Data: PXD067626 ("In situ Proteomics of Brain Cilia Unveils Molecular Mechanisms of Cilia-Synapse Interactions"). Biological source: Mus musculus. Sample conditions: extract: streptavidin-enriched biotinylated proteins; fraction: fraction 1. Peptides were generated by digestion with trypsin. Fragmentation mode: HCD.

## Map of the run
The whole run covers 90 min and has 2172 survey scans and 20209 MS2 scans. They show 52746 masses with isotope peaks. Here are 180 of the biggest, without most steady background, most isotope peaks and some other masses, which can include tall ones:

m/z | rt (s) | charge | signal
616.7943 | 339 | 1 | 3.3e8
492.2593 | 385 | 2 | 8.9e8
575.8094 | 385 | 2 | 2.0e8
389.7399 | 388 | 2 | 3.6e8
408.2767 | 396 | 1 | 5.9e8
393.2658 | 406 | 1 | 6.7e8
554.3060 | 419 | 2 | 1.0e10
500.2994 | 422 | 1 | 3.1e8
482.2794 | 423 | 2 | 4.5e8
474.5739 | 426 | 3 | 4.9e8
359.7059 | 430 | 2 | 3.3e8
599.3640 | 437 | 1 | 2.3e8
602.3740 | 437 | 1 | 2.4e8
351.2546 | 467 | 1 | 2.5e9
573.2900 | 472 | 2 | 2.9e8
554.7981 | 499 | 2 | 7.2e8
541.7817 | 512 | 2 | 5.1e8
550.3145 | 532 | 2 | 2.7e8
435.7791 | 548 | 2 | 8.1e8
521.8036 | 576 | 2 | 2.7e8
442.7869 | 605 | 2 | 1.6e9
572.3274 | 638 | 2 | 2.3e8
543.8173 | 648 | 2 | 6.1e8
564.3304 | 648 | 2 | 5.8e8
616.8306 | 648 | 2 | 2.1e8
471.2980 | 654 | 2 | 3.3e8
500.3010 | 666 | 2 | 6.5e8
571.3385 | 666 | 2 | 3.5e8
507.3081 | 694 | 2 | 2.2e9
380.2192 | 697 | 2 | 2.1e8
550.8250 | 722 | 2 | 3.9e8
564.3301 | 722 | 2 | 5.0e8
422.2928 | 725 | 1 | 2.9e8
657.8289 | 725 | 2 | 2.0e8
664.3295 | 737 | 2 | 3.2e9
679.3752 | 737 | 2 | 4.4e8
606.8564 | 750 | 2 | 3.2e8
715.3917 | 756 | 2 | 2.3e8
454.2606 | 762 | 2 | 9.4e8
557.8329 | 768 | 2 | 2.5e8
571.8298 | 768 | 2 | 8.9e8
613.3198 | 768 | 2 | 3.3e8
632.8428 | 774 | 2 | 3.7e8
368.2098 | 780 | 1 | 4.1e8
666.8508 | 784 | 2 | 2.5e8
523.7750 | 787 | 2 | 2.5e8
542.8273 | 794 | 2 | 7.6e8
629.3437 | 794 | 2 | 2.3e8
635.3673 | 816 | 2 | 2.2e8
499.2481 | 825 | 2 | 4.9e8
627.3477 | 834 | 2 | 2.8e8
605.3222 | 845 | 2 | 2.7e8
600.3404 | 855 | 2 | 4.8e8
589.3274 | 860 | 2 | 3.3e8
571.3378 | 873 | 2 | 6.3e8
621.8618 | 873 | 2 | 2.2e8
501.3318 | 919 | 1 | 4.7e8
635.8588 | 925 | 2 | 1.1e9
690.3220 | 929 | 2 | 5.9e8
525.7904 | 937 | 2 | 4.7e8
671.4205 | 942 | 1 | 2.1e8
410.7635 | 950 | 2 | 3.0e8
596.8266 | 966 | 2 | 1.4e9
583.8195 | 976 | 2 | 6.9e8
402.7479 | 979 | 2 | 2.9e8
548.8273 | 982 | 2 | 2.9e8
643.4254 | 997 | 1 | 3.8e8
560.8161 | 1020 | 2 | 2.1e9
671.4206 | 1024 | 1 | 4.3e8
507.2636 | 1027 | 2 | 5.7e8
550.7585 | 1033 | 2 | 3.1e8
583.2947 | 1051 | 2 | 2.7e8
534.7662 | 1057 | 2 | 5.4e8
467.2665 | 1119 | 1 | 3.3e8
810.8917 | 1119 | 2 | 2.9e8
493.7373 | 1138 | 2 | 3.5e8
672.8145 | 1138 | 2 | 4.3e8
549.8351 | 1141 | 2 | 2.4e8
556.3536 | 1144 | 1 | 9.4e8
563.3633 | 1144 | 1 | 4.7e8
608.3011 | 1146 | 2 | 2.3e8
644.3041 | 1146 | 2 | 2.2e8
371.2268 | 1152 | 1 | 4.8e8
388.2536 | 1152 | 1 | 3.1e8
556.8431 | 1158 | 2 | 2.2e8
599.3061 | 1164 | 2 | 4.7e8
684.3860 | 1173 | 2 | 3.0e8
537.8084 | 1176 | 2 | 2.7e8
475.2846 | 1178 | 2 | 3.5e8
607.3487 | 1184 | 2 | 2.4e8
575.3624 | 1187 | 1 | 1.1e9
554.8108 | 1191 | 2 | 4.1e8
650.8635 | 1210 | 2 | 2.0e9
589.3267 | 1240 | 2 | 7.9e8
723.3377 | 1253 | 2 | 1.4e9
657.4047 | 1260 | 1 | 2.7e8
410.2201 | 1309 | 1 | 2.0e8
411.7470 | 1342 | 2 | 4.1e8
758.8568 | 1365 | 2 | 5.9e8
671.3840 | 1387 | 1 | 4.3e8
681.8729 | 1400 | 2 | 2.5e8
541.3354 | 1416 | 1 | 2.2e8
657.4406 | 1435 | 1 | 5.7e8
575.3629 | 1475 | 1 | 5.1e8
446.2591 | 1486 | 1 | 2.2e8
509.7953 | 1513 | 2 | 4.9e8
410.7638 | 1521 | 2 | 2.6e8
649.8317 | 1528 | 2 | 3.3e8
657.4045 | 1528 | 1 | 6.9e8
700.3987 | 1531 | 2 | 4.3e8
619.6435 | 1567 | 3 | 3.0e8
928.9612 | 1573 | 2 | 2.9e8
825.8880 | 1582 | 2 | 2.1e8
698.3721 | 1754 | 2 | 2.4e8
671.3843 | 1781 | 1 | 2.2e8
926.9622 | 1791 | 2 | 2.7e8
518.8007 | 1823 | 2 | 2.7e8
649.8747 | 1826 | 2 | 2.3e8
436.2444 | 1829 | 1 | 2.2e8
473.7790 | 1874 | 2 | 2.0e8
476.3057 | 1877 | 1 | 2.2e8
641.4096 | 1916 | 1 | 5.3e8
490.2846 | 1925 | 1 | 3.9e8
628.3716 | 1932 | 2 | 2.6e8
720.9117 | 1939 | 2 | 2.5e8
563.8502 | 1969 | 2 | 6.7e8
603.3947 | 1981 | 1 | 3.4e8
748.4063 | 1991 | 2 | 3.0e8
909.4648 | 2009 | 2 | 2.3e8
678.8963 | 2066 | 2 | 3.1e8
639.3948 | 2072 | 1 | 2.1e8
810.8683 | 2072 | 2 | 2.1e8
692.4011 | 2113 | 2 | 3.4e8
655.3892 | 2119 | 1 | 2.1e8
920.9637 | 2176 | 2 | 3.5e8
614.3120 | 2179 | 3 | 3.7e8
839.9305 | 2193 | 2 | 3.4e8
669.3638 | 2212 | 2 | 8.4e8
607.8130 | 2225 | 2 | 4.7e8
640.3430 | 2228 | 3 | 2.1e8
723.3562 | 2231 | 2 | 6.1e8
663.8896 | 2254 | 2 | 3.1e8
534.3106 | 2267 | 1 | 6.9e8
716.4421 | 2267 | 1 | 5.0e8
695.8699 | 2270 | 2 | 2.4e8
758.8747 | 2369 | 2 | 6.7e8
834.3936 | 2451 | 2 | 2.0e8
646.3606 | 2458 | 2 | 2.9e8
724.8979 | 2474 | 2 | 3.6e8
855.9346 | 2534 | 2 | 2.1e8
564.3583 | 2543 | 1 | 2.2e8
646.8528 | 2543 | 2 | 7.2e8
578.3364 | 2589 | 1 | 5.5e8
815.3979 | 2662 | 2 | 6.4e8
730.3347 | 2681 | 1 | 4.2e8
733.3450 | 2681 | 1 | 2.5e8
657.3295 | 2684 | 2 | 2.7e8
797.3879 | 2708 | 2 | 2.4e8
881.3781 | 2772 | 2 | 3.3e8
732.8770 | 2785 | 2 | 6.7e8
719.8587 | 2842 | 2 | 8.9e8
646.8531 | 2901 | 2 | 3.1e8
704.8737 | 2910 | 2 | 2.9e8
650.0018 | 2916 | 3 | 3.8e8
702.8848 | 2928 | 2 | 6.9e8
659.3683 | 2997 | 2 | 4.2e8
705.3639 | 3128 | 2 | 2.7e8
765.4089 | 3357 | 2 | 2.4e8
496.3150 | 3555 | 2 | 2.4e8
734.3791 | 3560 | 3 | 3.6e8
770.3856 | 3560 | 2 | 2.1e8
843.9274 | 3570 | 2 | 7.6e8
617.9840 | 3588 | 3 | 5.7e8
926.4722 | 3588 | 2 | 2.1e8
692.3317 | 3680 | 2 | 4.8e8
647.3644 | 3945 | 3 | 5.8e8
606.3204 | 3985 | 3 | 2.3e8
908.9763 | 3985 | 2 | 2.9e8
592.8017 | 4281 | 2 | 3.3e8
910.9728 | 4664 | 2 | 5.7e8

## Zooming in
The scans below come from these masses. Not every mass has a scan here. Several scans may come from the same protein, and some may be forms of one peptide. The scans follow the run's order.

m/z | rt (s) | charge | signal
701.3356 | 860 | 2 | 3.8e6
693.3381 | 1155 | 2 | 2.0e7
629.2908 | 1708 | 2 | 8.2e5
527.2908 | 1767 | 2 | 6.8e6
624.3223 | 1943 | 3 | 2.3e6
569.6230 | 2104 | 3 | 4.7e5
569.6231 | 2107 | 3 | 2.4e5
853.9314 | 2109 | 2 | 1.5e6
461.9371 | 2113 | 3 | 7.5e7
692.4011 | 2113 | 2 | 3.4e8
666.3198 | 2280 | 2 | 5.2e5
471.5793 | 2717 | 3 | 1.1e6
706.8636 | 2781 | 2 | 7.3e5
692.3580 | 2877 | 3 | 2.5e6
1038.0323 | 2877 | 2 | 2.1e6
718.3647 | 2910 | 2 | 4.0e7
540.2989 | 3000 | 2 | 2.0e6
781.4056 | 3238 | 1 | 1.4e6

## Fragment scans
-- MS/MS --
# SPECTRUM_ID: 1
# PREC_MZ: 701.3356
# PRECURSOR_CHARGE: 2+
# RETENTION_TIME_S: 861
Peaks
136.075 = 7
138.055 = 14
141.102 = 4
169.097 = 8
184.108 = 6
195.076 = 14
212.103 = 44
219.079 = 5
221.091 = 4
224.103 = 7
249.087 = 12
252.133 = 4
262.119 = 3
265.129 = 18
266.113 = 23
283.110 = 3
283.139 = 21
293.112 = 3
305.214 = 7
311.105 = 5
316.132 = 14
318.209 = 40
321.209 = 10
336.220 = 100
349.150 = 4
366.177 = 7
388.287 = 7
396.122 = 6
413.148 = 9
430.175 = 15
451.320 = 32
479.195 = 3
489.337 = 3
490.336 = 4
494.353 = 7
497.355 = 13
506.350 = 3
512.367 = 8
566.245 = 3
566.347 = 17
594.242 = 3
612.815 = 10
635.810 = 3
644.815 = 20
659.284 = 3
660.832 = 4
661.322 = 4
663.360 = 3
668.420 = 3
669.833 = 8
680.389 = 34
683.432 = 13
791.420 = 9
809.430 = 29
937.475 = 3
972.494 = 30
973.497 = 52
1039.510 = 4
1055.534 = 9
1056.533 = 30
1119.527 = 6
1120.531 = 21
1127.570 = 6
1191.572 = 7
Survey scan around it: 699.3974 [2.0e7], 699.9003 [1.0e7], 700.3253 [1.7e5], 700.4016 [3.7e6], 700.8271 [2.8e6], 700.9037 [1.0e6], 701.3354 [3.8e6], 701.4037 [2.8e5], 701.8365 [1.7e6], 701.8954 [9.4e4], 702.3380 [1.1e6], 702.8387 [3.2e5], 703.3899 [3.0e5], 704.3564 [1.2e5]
Candidate: NPAM(+15.99)YENDK(+304.21) (prob. 99%)
From: Cytochrome b-c1 complex subunit 8 (Uqcrq, Q9CQ69)
Matched peaks: immonium Y = 136.075, a2 = 184.108, b2-NH3 = 195.076, b2 = 212.103, b3-H2O = 265.129, b3-NH3 = 266.113, b3 = 283.139, cleaved tag = 305.214, int(PAM(+15.99)) = 316.132, b4-CH4SO = 366.177, b4-NH3 = 413.148, b4 = 430.175, y1 = 451.320, int(PAM(+15.99)Y) = 479.195, y2 = 566.347, y3-NH3 = 663.360, y3 = 680.389, y4-H2O = 791.420, y4 = 809.430, y5 = 972.494, y6-CH4SO = 1055.534, y6 = 1119.527

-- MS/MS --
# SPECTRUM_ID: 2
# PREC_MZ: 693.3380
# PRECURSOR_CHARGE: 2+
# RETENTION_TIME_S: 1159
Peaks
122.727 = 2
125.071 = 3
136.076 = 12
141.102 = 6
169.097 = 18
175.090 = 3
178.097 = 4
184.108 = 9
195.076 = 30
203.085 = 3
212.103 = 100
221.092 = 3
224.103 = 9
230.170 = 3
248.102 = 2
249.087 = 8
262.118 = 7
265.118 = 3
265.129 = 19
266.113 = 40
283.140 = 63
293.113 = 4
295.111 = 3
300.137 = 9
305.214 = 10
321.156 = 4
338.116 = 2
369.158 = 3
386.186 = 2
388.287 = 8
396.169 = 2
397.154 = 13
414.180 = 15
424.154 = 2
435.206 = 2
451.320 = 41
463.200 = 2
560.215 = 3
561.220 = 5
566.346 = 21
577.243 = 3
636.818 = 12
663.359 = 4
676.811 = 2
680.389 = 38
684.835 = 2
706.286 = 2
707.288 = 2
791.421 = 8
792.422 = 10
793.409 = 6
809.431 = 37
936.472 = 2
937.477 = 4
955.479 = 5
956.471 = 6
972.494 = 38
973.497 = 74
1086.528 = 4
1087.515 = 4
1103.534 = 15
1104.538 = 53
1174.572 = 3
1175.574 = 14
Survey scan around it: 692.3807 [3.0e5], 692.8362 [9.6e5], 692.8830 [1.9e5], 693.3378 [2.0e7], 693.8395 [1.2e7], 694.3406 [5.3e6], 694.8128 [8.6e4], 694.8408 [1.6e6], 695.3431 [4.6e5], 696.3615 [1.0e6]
Compared with scan 1, this peptide measures about 16.00 Da lighter. Recurring here: scan 1's b2, b3, y1, y2, y3, y4 and y5. Shifted by that mass: that scan's b4 to 414.180, y6 to 1103.534.
Candidate: NPAMYENDK(+304.21) (prob. 99%)
From: Cytochrome b-c1 complex subunit 8 (Uqcrq, Q9CQ69)
Matched peaks: immonium Y = 136.076, int(PA-CO) = 141.102, int(PA) = 169.097, int(AM-CO) = 175.090, a2 = 184.108, b2-NH3 = 195.076, int(AM) = 203.085, b2 = 212.103, int(YE-CO) = 265.118, b3-H2O = 265.129, b3-NH3 = 266.113, b3 = 283.140, int(YE) = 293.113, int(MY) = 295.111, int(PAM) = 300.137, cleaved tag = 305.214, a4 = 386.186, b4-H2O = 396.169, b4-NH3 = 397.154, b4 = 414.180, int(MYE) = 424.154, y1 = 451.320, int(PAMY) = 463.200, b5-NH3 = 560.215, y2 = 566.346, b5 = 577.243, y3-NH3 = 663.359, y3 = 680.389, b6 = 706.286, y4-H2O = 791.421, y4 = 809.431, y5 = 972.494, y6 = 1103.534, y7 = 1174.572

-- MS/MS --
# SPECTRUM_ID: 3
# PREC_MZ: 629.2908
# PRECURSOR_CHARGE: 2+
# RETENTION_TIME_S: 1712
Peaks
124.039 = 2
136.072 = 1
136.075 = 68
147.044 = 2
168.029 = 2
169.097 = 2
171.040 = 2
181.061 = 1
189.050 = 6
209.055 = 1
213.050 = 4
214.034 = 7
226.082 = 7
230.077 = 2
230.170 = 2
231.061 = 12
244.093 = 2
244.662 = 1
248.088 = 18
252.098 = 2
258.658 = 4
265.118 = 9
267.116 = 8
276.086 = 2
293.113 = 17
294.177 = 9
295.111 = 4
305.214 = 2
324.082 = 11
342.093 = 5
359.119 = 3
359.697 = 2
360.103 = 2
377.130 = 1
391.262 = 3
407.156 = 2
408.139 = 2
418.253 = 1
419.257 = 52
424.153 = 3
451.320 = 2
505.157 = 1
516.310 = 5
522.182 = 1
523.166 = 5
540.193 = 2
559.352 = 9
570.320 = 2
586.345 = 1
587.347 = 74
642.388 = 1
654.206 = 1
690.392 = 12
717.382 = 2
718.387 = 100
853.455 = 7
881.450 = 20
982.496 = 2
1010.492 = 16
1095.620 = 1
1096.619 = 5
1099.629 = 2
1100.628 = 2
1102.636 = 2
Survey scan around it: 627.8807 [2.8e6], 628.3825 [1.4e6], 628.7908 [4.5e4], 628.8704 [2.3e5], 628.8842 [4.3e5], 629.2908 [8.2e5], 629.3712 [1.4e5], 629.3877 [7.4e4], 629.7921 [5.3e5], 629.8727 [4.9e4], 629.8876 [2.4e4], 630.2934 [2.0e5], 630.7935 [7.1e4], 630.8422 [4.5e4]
Candidate: (+304.21)-NPAMYEND (prob. 99%)
From: Cytochrome b-c1 complex subunit 8 (Uqcrq, Q9CQ69)
Matched peaks: immonium Y = 136.075, int(PA) = 169.097, int(EN-H2O) = 226.082, y2-H2O = 230.077, y2-NH3 = 231.061, int(EN) = 244.093, y2 = 248.088, int(YE-CO) = 265.118, int(MY-CO) = 267.116, int(YE) = 293.113, int(MY) = 295.111, cleaved tag = 305.214, y3-H2O = 359.119, y3-NH3 = 360.103, y3 = 377.130, a1 = 391.262, int(YEN) = 407.156, b1 = 419.257, int(MYE) = 424.153, b2 = 516.310, y4-H2O = 522.182, y4-NH3 = 523.166, y4 = 540.193, a3 = 559.352, b3-NH3 = 570.320, b3 = 587.347, y5-NH3 = 654.206, a4 = 690.392, b4 = 718.387, a5 = 853.455, b5 = 881.450, a6 = 982.496, b6 = 1010.492

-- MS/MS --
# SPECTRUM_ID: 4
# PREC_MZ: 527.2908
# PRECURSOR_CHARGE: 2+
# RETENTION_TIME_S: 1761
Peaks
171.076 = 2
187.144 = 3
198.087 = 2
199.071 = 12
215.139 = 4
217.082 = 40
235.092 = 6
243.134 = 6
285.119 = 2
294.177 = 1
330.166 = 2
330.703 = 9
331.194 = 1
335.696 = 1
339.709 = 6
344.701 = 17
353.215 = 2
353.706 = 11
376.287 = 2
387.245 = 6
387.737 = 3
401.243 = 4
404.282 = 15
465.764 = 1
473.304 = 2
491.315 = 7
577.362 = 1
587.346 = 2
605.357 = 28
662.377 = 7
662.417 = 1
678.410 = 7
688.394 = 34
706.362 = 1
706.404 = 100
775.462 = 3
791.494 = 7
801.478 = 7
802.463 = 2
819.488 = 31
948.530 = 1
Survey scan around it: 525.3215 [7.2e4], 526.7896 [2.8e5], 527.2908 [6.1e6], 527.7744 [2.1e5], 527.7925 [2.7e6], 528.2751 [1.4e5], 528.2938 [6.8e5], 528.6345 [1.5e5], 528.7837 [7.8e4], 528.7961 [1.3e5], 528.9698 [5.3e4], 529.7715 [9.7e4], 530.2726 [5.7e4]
Candidate: (+304.21)-VSNTLES (prob. 99%)
From: V-type proton ATPase subunit E 1 (Atp6v1e1, P50518) (or a close relative)
Matched peaks: int(TL-CO) = 187.144, int(TL) = 215.139, y2-H2O = 217.082, y2 = 235.092, int(LE) = 243.134, y3-H2O = 330.166, a1 = 376.287, b1 = 404.282, b2-H2O = 473.304, b2 = 491.315, a3 = 577.362, b3-H2O = 587.346, b3 = 605.357, a4 = 678.410, b4-H2O = 688.394, b4 = 706.404, a5 = 791.494, b5-H2O = 801.478, b5-NH3 = 802.463, b5 = 819.488, b6 = 948.530

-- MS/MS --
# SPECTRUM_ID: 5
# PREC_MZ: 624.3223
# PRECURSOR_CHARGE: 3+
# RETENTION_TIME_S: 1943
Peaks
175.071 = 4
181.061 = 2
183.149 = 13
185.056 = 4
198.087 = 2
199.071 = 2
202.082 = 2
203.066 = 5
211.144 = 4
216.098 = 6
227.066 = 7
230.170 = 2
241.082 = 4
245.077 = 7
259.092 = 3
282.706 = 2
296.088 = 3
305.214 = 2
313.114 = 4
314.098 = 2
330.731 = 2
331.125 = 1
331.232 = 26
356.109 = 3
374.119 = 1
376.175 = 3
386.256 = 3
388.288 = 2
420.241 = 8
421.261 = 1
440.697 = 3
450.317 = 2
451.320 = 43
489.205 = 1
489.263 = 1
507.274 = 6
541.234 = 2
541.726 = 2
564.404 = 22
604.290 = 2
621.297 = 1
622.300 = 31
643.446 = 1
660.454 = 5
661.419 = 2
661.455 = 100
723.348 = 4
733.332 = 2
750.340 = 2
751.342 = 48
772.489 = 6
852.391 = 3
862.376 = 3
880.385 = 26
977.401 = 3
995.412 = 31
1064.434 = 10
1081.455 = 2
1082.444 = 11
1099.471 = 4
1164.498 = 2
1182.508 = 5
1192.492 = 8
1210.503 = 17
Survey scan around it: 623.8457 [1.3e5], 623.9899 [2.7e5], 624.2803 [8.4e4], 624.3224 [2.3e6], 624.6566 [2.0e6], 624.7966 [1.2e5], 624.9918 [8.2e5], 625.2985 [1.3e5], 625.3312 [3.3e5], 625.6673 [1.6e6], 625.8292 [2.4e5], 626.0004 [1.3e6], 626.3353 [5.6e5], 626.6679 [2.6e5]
Candidate: (+304.21)-DSDEEDSQPLK(+304.21) (prob. 99%)
From: Dedicator of cytokinesis protein 9 (Dock9, Q8BIK4)
Matched peaks: int(SD-CO) = 175.071, int(PL-CO) = 183.149, int(SD-H2O) = 185.056, int(SQ-H2O) = 198.087, int(SD) = 203.066, int(PL) = 211.144, int(SQ) = 216.098, int(DE-H2O) = 227.066, int(EE-H2O) = 241.082, int(DE) = 245.077, int(EE) = 259.092, y2++ = 282.706, cleaved tag = 305.214, int(DSQ-H2O) = 313.114, int(DSQ) = 331.125, y3++ = 331.232, int(DEE-H2O) = 356.109, int(DEE) = 374.119, b1 = 420.241, y1 = 451.320, b2-H2O = 489.263, b2 = 507.274, y2 = 564.404, b3-H2O = 604.290, b3 = 622.300, y3-H2O = 643.446, y3 = 661.455, a4 = 723.348, b4-H2O = 733.332, b4 = 751.342, y4-NH3 = 772.489, a5 = 852.391, b5-H2O = 862.376, b5 = 880.385, b6-H2O = 977.401, b6 = 995.412, b7-H2O = 1064.434, b7 = 1082.444, a8 = 1182.508, b8-H2O = 1192.492, b8 = 1210.503

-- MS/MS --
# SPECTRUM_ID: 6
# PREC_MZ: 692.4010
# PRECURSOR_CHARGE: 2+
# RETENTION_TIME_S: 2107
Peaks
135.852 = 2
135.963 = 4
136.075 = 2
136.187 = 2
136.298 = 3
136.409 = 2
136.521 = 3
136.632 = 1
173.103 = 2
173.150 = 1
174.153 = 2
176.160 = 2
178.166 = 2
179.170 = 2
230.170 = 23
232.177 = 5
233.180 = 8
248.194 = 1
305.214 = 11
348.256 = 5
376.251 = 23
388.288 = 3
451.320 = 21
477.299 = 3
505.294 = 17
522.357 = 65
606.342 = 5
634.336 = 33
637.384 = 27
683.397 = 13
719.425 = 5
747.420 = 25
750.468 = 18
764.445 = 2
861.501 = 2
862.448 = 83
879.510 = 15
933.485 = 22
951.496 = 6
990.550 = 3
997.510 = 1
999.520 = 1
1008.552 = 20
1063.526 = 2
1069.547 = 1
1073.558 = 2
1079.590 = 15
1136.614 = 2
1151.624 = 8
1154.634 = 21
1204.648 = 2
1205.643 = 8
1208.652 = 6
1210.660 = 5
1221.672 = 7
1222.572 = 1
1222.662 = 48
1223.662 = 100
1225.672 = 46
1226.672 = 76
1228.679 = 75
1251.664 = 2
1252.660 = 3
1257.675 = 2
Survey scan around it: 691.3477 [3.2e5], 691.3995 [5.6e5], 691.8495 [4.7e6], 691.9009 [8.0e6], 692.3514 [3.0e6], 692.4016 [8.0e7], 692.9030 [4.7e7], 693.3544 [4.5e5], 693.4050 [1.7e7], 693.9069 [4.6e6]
Candidate: (+304.21)-AEEIDAK(+304.21) (prob. 99%)
From: V-type proton ATPase subunit E 1 (Atp6v1e1, P50518) (or a close relative)
Matched peaks: cleaved tag = 305.214, a1 = 348.256, b1 = 376.251, y1 = 451.320, a2 = 477.299, b2 = 505.294, y2 = 522.357, a3 = 606.342, b3 = 634.336, y3 = 637.384, p-H2O++ = 683.397, a4 = 719.425, b4 = 747.420, y4 = 750.468, y5-H2O = 861.501, b5 = 862.448, y5 = 879.510, b6 = 933.485, y6-H2O = 990.550, y6 = 1008.552

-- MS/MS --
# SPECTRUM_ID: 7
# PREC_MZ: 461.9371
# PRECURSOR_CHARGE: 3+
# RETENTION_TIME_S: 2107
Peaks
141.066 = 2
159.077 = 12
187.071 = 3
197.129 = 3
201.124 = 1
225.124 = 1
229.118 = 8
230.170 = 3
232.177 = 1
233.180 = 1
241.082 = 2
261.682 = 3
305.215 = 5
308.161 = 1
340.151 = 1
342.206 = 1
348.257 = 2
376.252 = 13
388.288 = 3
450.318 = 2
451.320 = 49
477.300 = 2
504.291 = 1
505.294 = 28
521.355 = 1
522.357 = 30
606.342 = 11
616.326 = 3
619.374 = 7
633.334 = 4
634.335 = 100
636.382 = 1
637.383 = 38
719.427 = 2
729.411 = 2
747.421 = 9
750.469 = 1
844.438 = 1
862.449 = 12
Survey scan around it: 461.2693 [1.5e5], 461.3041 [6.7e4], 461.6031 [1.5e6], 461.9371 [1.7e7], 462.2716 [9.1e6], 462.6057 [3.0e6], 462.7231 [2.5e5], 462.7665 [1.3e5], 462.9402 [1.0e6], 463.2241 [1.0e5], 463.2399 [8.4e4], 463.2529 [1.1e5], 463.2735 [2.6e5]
The same neutral mass as scan 6, at another charge and at about the same time. The peaks in common include that scan's b2, b3, b4, b5, y1, y2, y3 and y4.
Candidate: (+304.21)-AEEIDAK(+304.21) (prob. 99%)
From: V-type proton ATPase subunit E 1 (Atp6v1e1, P50518) (or a close relative)
Matched peaks: int(DA-CO) = 159.077, int(DA) = 187.071, int(ID-CO) = 201.124, int(ID) = 229.118, y2++ = 261.682, cleaved tag = 305.215, a1 = 348.257, b1 = 376.252, y1 = 451.320, a2 = 477.300, b2 = 505.294, y2 = 522.357, a3 = 606.342, b3-H2O = 616.326, y3-H2O = 619.374, b3 = 634.335, y3 = 637.383, a4 = 719.427, b4-H2O = 729.411, b4 = 747.421, y4 = 750.469, b5-H2O = 844.438, b5 = 862.449

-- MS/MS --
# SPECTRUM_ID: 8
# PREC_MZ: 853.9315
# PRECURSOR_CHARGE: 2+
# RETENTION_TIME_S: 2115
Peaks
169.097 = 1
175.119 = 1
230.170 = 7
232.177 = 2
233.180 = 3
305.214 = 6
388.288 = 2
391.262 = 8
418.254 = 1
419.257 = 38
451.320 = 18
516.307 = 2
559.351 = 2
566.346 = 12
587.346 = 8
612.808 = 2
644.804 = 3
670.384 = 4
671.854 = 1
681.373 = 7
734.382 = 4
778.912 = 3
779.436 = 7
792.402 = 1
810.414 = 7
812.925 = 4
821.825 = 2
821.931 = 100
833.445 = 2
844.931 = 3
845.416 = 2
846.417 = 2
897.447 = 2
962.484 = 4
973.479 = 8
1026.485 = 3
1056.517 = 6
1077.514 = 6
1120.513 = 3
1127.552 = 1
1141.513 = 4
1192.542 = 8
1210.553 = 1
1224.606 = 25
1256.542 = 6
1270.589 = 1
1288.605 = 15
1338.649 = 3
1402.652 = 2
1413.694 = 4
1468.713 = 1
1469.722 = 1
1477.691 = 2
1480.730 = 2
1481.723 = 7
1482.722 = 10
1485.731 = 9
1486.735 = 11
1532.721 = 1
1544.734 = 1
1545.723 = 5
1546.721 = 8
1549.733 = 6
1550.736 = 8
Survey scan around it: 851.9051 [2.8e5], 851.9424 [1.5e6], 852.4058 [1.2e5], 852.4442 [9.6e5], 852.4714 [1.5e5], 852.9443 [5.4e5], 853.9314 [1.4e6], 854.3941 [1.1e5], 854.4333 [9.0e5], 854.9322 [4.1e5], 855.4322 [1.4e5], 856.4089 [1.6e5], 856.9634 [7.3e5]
Against scan 3, this peptide measures about 449.28 Da heavier. Shared peaks include scan 3's b1, b2 and b3.
Candidate: (+304.21)-NPAM(+15.99)YEN(+0.98)DK(+304.21) (prob. 99%)
From: Cytochrome b-c1 complex subunit 8 (Uqcrq, Q9CQ69)
Matched peaks: cleaved tag = 305.214, a1 = 391.262, b1 = 419.257, y1 = 451.320, b2 = 516.307, a3 = 559.351, y2 = 566.346, b3 = 587.346, y8-CH4SO++ = 612.808, y8++ = 644.804, b4-CH4SO = 670.384, y3 = 681.373, b4 = 734.382, y4-H2O = 792.402, y4 = 810.414, p-CH4SO++ = 821.931, b5-CH4SO = 833.445, p-H2O++ = 844.931, p-NH3++ = 845.416, b5 = 897.447, b6-CH4SO = 962.484, y5 = 973.479, b6 = 1026.485, y6-CH4SO = 1056.517, b7-CH4SO = 1077.514, y6 = 1120.513, y7-CH4SO = 1127.552, b7 = 1141.513, b8-CH4SO = 1192.542, y8-CH4SO = 1224.606, b8 = 1256.542, y8-H2O = 1270.589, y8 = 1288.605

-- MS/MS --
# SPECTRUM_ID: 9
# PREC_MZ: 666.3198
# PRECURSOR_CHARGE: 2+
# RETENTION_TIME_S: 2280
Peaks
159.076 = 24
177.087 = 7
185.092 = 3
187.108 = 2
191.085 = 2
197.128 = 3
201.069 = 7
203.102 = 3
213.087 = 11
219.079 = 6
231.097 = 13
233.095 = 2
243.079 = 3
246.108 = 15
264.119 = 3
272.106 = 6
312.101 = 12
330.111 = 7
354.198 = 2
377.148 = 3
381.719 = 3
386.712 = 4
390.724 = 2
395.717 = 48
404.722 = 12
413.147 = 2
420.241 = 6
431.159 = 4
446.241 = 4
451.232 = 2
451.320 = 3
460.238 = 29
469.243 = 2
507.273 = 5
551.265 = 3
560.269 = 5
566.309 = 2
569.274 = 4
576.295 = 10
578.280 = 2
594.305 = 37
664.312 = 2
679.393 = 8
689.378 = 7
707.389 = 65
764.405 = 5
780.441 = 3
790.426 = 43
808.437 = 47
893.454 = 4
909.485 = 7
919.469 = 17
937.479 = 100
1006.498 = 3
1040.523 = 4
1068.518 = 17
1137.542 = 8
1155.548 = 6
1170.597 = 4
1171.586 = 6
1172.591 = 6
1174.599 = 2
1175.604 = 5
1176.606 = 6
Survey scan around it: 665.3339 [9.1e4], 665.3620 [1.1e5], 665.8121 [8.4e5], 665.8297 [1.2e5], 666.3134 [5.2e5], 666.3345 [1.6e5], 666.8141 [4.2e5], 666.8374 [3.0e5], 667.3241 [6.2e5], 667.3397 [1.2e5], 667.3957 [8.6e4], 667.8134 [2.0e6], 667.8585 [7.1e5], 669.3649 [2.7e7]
Candidate: (+304.21)-DSSLTEMSAS (prob. 99%)
From: Serine/threonine-protein kinase MARK1 (Mark1, Q8VHJ5)
Matched peaks: y2-H2O = 159.076, y2 = 177.087, int(MS-CO) = 191.085, int(MS-H2O) = 201.069, int(TE-CO) = 203.102, int(TE-H2O) = 213.087, int(MS) = 219.079, int(TE) = 231.097, y3-H2O = 246.108, y3 = 264.119, y4-H2O = 377.148, b1 = 420.241, b2 = 507.273, a3 = 566.309, b3-H2O = 576.295, b3 = 594.305, a4 = 679.393, b4-H2O = 689.378, b4 = 707.389, a5 = 780.441, b5-H2O = 790.426, b5 = 808.437, a6 = 909.485, b6-H2O = 919.469, b6 = 937.479, a7 = 1040.523, b7 = 1068.518, b8-H2O = 1137.542, b8 = 1155.548

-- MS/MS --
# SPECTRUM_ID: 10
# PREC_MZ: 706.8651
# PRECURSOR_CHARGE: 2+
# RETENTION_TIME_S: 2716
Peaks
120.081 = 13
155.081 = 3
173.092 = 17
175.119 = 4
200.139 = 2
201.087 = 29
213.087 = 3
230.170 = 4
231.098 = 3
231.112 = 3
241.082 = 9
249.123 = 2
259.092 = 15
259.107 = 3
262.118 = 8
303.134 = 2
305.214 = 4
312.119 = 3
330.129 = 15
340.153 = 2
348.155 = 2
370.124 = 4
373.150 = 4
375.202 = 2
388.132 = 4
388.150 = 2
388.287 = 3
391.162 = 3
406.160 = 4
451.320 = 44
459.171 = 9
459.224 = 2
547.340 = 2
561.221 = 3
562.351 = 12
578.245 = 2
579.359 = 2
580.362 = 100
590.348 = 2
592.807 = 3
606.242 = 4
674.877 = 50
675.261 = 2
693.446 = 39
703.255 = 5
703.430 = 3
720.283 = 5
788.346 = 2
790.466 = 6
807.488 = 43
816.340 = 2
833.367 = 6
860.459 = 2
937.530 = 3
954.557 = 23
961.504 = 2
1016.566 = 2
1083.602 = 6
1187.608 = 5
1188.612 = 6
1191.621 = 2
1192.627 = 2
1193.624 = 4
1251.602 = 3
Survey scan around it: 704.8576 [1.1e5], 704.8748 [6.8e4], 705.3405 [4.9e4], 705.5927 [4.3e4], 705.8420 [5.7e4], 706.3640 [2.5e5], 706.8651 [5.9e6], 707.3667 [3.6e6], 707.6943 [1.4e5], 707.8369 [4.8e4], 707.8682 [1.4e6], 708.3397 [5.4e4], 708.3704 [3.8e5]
Candidate: AEEEFNIEK(+304.21) (prob. 99%)
From: V-type proton ATPase subunit E 1 (Atp6v1e1, P50518) (or a close relative)
Matched peaks: immonium F = 120.081, a2 = 173.092, b2 = 201.087, int(EE-CO) = 231.098, int(EE-H2O) = 241.082, int(EE) = 259.092, int(FN) = 262.118, cleaved tag = 305.214, b3-H2O = 312.119, b3 = 330.129, int(EEE-H2O) = 370.124, int(EFN-H2O) = 373.150, int(FNI) = 375.202, int(EEE) = 388.132, int(EEF-H2O) = 388.150, int(EFN) = 391.162, int(EEF) = 406.160, y1 = 451.320, b4 = 459.171, y2-H2O = 562.351, a5 = 578.245, y2 = 580.362, b5 = 606.242, y3 = 693.446, b6-NH3 = 703.255, b6 = 720.283, y4-NH3 = 790.466, y4 = 807.488, b7-NH3 = 816.340, b7 = 833.367, y5-NH3 = 937.530, y5 = 954.557, y6 = 1083.602

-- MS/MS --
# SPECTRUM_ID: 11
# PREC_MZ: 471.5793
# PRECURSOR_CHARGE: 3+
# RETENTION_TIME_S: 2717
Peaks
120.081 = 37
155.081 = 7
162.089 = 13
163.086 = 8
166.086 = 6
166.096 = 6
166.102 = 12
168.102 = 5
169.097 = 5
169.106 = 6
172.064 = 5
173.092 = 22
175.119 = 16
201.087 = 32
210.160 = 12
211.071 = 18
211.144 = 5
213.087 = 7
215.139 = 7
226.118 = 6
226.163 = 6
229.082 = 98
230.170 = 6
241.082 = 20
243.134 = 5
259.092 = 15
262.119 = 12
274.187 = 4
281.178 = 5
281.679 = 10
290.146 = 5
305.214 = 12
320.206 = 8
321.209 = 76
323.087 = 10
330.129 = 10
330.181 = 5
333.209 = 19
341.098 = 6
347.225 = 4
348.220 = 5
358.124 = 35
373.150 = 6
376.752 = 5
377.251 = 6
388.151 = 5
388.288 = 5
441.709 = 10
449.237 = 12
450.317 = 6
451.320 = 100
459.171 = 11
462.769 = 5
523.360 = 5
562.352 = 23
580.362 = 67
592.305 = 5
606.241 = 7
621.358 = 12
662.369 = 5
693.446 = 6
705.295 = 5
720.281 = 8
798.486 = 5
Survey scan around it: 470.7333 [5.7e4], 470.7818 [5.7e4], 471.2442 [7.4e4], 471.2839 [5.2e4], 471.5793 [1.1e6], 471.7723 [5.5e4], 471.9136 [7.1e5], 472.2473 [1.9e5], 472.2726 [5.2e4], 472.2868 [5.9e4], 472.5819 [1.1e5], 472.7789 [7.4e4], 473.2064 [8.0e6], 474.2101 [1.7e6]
The same neutral mass as scan 10, at another charge and at about the same time. Recurring here: that scan's b2, b3, b4, b5, b6, y1, y2 and y3.
Candidate: AEEEFNIEK(+304.21) (prob. 99%)
From: V-type proton ATPase subunit E 1 (Atp6v1e1, P50518) (or a close relative)
Matched peaks: immonium F = 120.081, a2 = 173.092, b2 = 201.087, y1++ = 226.163, y2-H2O++ = 281.679, cleaved tag = 305.214, b3 = 330.129, y3++ = 347.225, y1 = 451.320, b4 = 459.171, y2-H2O = 562.352, y2 = 580.362, b5 = 606.241, y3 = 693.446, b6 = 720.281

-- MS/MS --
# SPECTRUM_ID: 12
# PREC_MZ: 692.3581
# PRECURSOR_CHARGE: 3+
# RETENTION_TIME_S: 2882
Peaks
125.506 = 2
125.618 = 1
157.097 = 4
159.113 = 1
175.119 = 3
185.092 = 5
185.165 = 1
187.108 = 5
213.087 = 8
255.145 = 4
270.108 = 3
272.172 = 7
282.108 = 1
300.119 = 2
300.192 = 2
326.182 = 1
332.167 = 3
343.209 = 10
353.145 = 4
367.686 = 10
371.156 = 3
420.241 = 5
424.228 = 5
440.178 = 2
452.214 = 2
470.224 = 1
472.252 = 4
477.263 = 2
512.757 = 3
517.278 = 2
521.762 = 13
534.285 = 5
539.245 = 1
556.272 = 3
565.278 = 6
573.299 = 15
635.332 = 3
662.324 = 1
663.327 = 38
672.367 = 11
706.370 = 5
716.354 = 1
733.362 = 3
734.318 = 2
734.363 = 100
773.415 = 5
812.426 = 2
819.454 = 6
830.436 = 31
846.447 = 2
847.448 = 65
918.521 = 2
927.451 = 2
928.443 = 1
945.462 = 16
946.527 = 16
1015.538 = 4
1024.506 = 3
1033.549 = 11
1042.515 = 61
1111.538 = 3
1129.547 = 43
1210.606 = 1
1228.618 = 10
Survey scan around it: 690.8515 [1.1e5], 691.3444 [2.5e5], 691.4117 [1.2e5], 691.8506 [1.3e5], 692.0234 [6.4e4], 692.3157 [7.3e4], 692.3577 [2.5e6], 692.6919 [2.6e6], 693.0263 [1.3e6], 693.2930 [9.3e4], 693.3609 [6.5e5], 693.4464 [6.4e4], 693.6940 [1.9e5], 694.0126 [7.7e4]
Candidate: (+304.21)-DGGEALVSPDGTVTEAPR (prob. 99%)
From: Putative adenosylhomocysteinase 3 (Ahcyl2, Q68FL4)
Matched peaks: int(SP-CO) = 157.097, int(VS-CO) = 159.113, y1 = 175.119, int(SP) = 185.092, int(VS) = 187.108, int(PD) = 213.087, y2-NH3 = 255.145, int(PDG) = 270.108, y2 = 272.172, int(SPD-H2O) = 282.108, int(SPD) = 300.119, int(LVS) = 300.192, y3-NH3 = 326.182, y3 = 343.209, int(PDGT) = 371.156, b1 = 420.241, int(PDGTV) = 470.224, y4 = 472.252, b2 = 477.263, y10-H2O++ = 512.757, y10++ = 521.762, b3 = 534.285, y5-NH3 = 556.272, y11++ = 565.278, y5 = 573.299, a4 = 635.332, b4 = 663.327, y6 = 672.367, a5 = 706.370, b5-H2O = 716.354, b5 = 734.363, y7 = 773.415, y8-H2O = 812.426, a6 = 819.454, y8 = 830.436, b6 = 847.448, y9-H2O = 927.451, y9-NH3 = 928.443, y9 = 945.462, b8-H2O = 1015.538, y10-H2O = 1024.506, b8 = 1033.549, y10 = 1042.515, y11-H2O = 1111.538, y11 = 1129.547, y12-H2O = 1210.606, y12 = 1228.618

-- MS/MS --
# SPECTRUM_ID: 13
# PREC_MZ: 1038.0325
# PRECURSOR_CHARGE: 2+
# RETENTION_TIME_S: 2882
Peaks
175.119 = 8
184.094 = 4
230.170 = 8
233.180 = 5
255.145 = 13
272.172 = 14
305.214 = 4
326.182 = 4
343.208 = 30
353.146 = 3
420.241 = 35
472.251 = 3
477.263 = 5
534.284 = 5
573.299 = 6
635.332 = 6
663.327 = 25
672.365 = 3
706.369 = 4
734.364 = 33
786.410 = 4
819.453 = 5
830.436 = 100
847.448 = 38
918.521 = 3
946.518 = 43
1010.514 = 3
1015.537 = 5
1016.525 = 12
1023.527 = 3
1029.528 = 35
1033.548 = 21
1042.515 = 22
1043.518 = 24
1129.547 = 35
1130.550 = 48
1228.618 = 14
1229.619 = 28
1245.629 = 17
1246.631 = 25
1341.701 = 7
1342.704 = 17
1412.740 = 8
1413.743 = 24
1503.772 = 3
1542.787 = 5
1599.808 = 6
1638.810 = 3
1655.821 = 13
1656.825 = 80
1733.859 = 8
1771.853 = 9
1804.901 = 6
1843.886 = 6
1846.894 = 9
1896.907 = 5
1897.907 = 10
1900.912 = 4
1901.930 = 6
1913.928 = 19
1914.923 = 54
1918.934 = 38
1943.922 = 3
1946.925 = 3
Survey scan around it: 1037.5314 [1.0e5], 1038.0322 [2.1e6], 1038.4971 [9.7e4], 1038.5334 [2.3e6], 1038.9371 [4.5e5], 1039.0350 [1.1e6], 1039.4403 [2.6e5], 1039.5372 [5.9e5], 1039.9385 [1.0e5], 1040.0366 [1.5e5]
Same neutral mass as scan 12, in a different charge state and at about the same time. The peaks in common include that scan's y3, y4, y5, y6, y8, y10, y11 and y12.
Candidate: (+304.21)-DGGEALVSPDGTVTEAPR (prob. 99%)
From: Putative adenosylhomocysteinase 3 (Ahcyl2, Q68FL4)
Matched peaks: y1 = 175.119, y2-NH3 = 255.145, y2 = 272.172, cleaved tag = 305.214, y3-NH3 = 326.182, y3 = 343.208, b1 = 420.241, y4 = 472.251, b2 = 477.263, b3 = 534.284, y5 = 573.299, a4 = 635.332, b4 = 663.327, y6 = 672.365, a5 = 706.369, b5 = 734.364, a6 = 819.453, y8 = 830.436, b6 = 847.448, a7 = 918.521, b7 = 946.518, b8-H2O = 1015.537, p-NH3++ = 1029.528, b8 = 1033.548, y10 = 1042.515, y10 iso1 = 1043.518, y11 = 1129.547, y11 iso1 = 1130.550, y12 = 1228.618, b10 = 1245.629, b10 iso1 = 1246.631, y13 = 1341.701, y14 = 1412.740, y17-NH3 = 1638.810, y17 = 1655.821

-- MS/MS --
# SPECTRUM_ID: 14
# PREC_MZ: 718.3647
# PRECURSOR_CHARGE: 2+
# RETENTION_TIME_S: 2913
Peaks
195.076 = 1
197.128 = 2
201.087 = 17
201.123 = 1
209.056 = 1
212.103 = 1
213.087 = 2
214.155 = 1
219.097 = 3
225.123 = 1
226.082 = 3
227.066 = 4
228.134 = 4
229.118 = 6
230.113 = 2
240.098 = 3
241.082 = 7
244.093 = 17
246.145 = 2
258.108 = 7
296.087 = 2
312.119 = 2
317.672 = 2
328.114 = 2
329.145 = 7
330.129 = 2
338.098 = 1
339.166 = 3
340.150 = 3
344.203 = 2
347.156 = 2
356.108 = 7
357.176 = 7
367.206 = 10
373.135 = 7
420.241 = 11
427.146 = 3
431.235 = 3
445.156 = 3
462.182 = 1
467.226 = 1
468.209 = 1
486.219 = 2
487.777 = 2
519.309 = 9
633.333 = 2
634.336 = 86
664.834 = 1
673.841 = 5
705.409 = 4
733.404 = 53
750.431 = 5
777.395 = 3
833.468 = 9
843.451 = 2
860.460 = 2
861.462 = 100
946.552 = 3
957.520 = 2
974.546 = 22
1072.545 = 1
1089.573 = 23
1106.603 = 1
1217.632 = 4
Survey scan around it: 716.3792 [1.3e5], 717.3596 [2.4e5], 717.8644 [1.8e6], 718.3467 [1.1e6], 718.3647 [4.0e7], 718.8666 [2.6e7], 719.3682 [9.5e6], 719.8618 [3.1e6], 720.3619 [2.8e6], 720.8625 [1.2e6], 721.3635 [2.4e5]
Candidate: (+304.21)-DVDVQIDQEA (prob. 99%)
From: V-type proton ATPase subunit E 1 (Atp6v1e1, P50518)
Matched peaks: y2-H2O = 201.087, int(ID-CO) = 201.123, y2 = 219.097, int(VQ) = 228.134, int(ID) = 229.118, int(QE-CO) = 230.113, int(QE-H2O) = 240.098, int(DQ) = 244.093, int(QE) = 258.108, y3-H2O = 329.145, y3-NH3 = 330.129, y3 = 347.156, int(QID) = 357.176, int(DQE) = 373.135, b1 = 420.241, y4-NH3 = 445.156, y4 = 462.182, int(IDQE) = 486.219, b2 = 519.309, b3 = 634.336, a4 = 705.409, b4 = 733.404, a5 = 833.468, b5-H2O = 843.451, b5 = 861.462, a6 = 946.552, b6-NH3 = 957.520, b6 = 974.546, b7-NH3 = 1072.545, b7 = 1089.573, b8 = 1217.632

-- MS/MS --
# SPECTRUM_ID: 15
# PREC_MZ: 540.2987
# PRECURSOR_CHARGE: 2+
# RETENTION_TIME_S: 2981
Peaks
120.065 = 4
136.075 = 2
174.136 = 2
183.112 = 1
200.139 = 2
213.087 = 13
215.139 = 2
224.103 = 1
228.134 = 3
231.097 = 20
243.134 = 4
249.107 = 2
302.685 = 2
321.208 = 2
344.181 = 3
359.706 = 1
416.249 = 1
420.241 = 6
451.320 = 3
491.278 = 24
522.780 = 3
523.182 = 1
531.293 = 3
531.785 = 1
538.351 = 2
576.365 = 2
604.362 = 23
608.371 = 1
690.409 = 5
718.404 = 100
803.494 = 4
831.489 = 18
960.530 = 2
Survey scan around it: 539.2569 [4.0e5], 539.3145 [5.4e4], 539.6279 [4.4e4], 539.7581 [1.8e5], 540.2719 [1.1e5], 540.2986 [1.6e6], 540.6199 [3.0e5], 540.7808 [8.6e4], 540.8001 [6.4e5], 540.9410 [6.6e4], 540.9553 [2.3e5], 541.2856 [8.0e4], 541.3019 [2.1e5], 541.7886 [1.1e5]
Candidate: (+304.21)-DALNIET (prob. 99%)
From: Annexin A2 (Anxa2, P07356)
Matched peaks: y1 = 120.065, int(LN-CO) = 200.139, int(IE-CO) = 215.139, int(LN) = 228.134, y2-H2O = 231.097, int(IE) = 243.134, y2 = 249.107, y3-H2O = 344.181, b1 = 420.241, b2 = 491.278, p-H2O++ = 531.293, p-NH3++ = 531.785, a3 = 576.365, b3 = 604.362, a4 = 690.409, b4 = 718.404, a5 = 803.494, b5 = 831.489, b6 = 960.530

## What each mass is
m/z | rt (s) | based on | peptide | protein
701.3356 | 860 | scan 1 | NPAM(+15.99)YENDK(+304.21) | Uqcrq
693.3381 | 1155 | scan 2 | NPAMYENDK(+304.21) | Uqcrq
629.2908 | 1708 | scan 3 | (+304.21)-NPAMYEND | Uqcrq
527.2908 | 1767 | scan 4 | (+304.21)-VSNTLES | Atp6v1e1 (or a close relative)
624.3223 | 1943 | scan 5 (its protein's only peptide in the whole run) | (+304.21)-DSDEEDSQPLK(+304.21) | Dock9 (rests on one peptide)
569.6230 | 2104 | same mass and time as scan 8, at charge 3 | (+304.21)-NPAM(+15.99)YEN(+0.98)DK(+304.21) | Uqcrq
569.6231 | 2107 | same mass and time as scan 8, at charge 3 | (+304.21)-NPAM(+15.99)YEN(+0.98)DK(+304.21) | Uqcrq
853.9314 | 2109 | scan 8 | (+304.21)-NPAM(+15.99)YEN(+0.98)DK(+304.21) | Uqcrq
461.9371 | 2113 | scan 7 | (+304.21)-AEEIDAK(+304.21) | Atp6v1e1 (or a close relative)
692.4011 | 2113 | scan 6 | (+304.21)-AEEIDAK(+304.21) | Atp6v1e1 (or a close relative)
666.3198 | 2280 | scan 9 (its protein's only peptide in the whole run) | (+304.21)-DSSLTEMSAS | Mark1 (rests on one peptide)
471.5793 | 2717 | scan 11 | AEEEFNIEK(+304.21) | Atp6v1e1 (or a close relative)
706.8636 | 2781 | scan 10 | AEEEFNIEK(+304.21) | Atp6v1e1 (or a close relative)
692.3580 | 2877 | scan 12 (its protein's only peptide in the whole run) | (+304.21)-DGGEALVSPDGTVTEAPR | Ahcyl2 (rests on one peptide)
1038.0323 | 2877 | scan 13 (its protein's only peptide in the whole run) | (+304.21)-DGGEALVSPDGTVTEAPR | Ahcyl2 (rests on one peptide)
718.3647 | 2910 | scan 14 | (+304.21)-DVDVQIDQEA | Atp6v1e1
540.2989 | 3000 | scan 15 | (+304.21)-DALNIET | Anxa2
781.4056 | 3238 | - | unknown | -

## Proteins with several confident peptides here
- Scans 1, 2, 3 and 8: 2 peptides of Cytochrome b-c1 complex subunit 8 (Uqcrq, Q9CQ69). These scans cover residues 74-82 of its 82 residues.
- Scans 4, 6, 7, 10, 11 and 14: 4 peptides of V-type proton ATPase subunit E 1 (Atp6v1e1, P50518). These scans cover residues 27-42, 162-171 and 192-198 of its 226 residues. 3 of the peptides could also come from a close relative.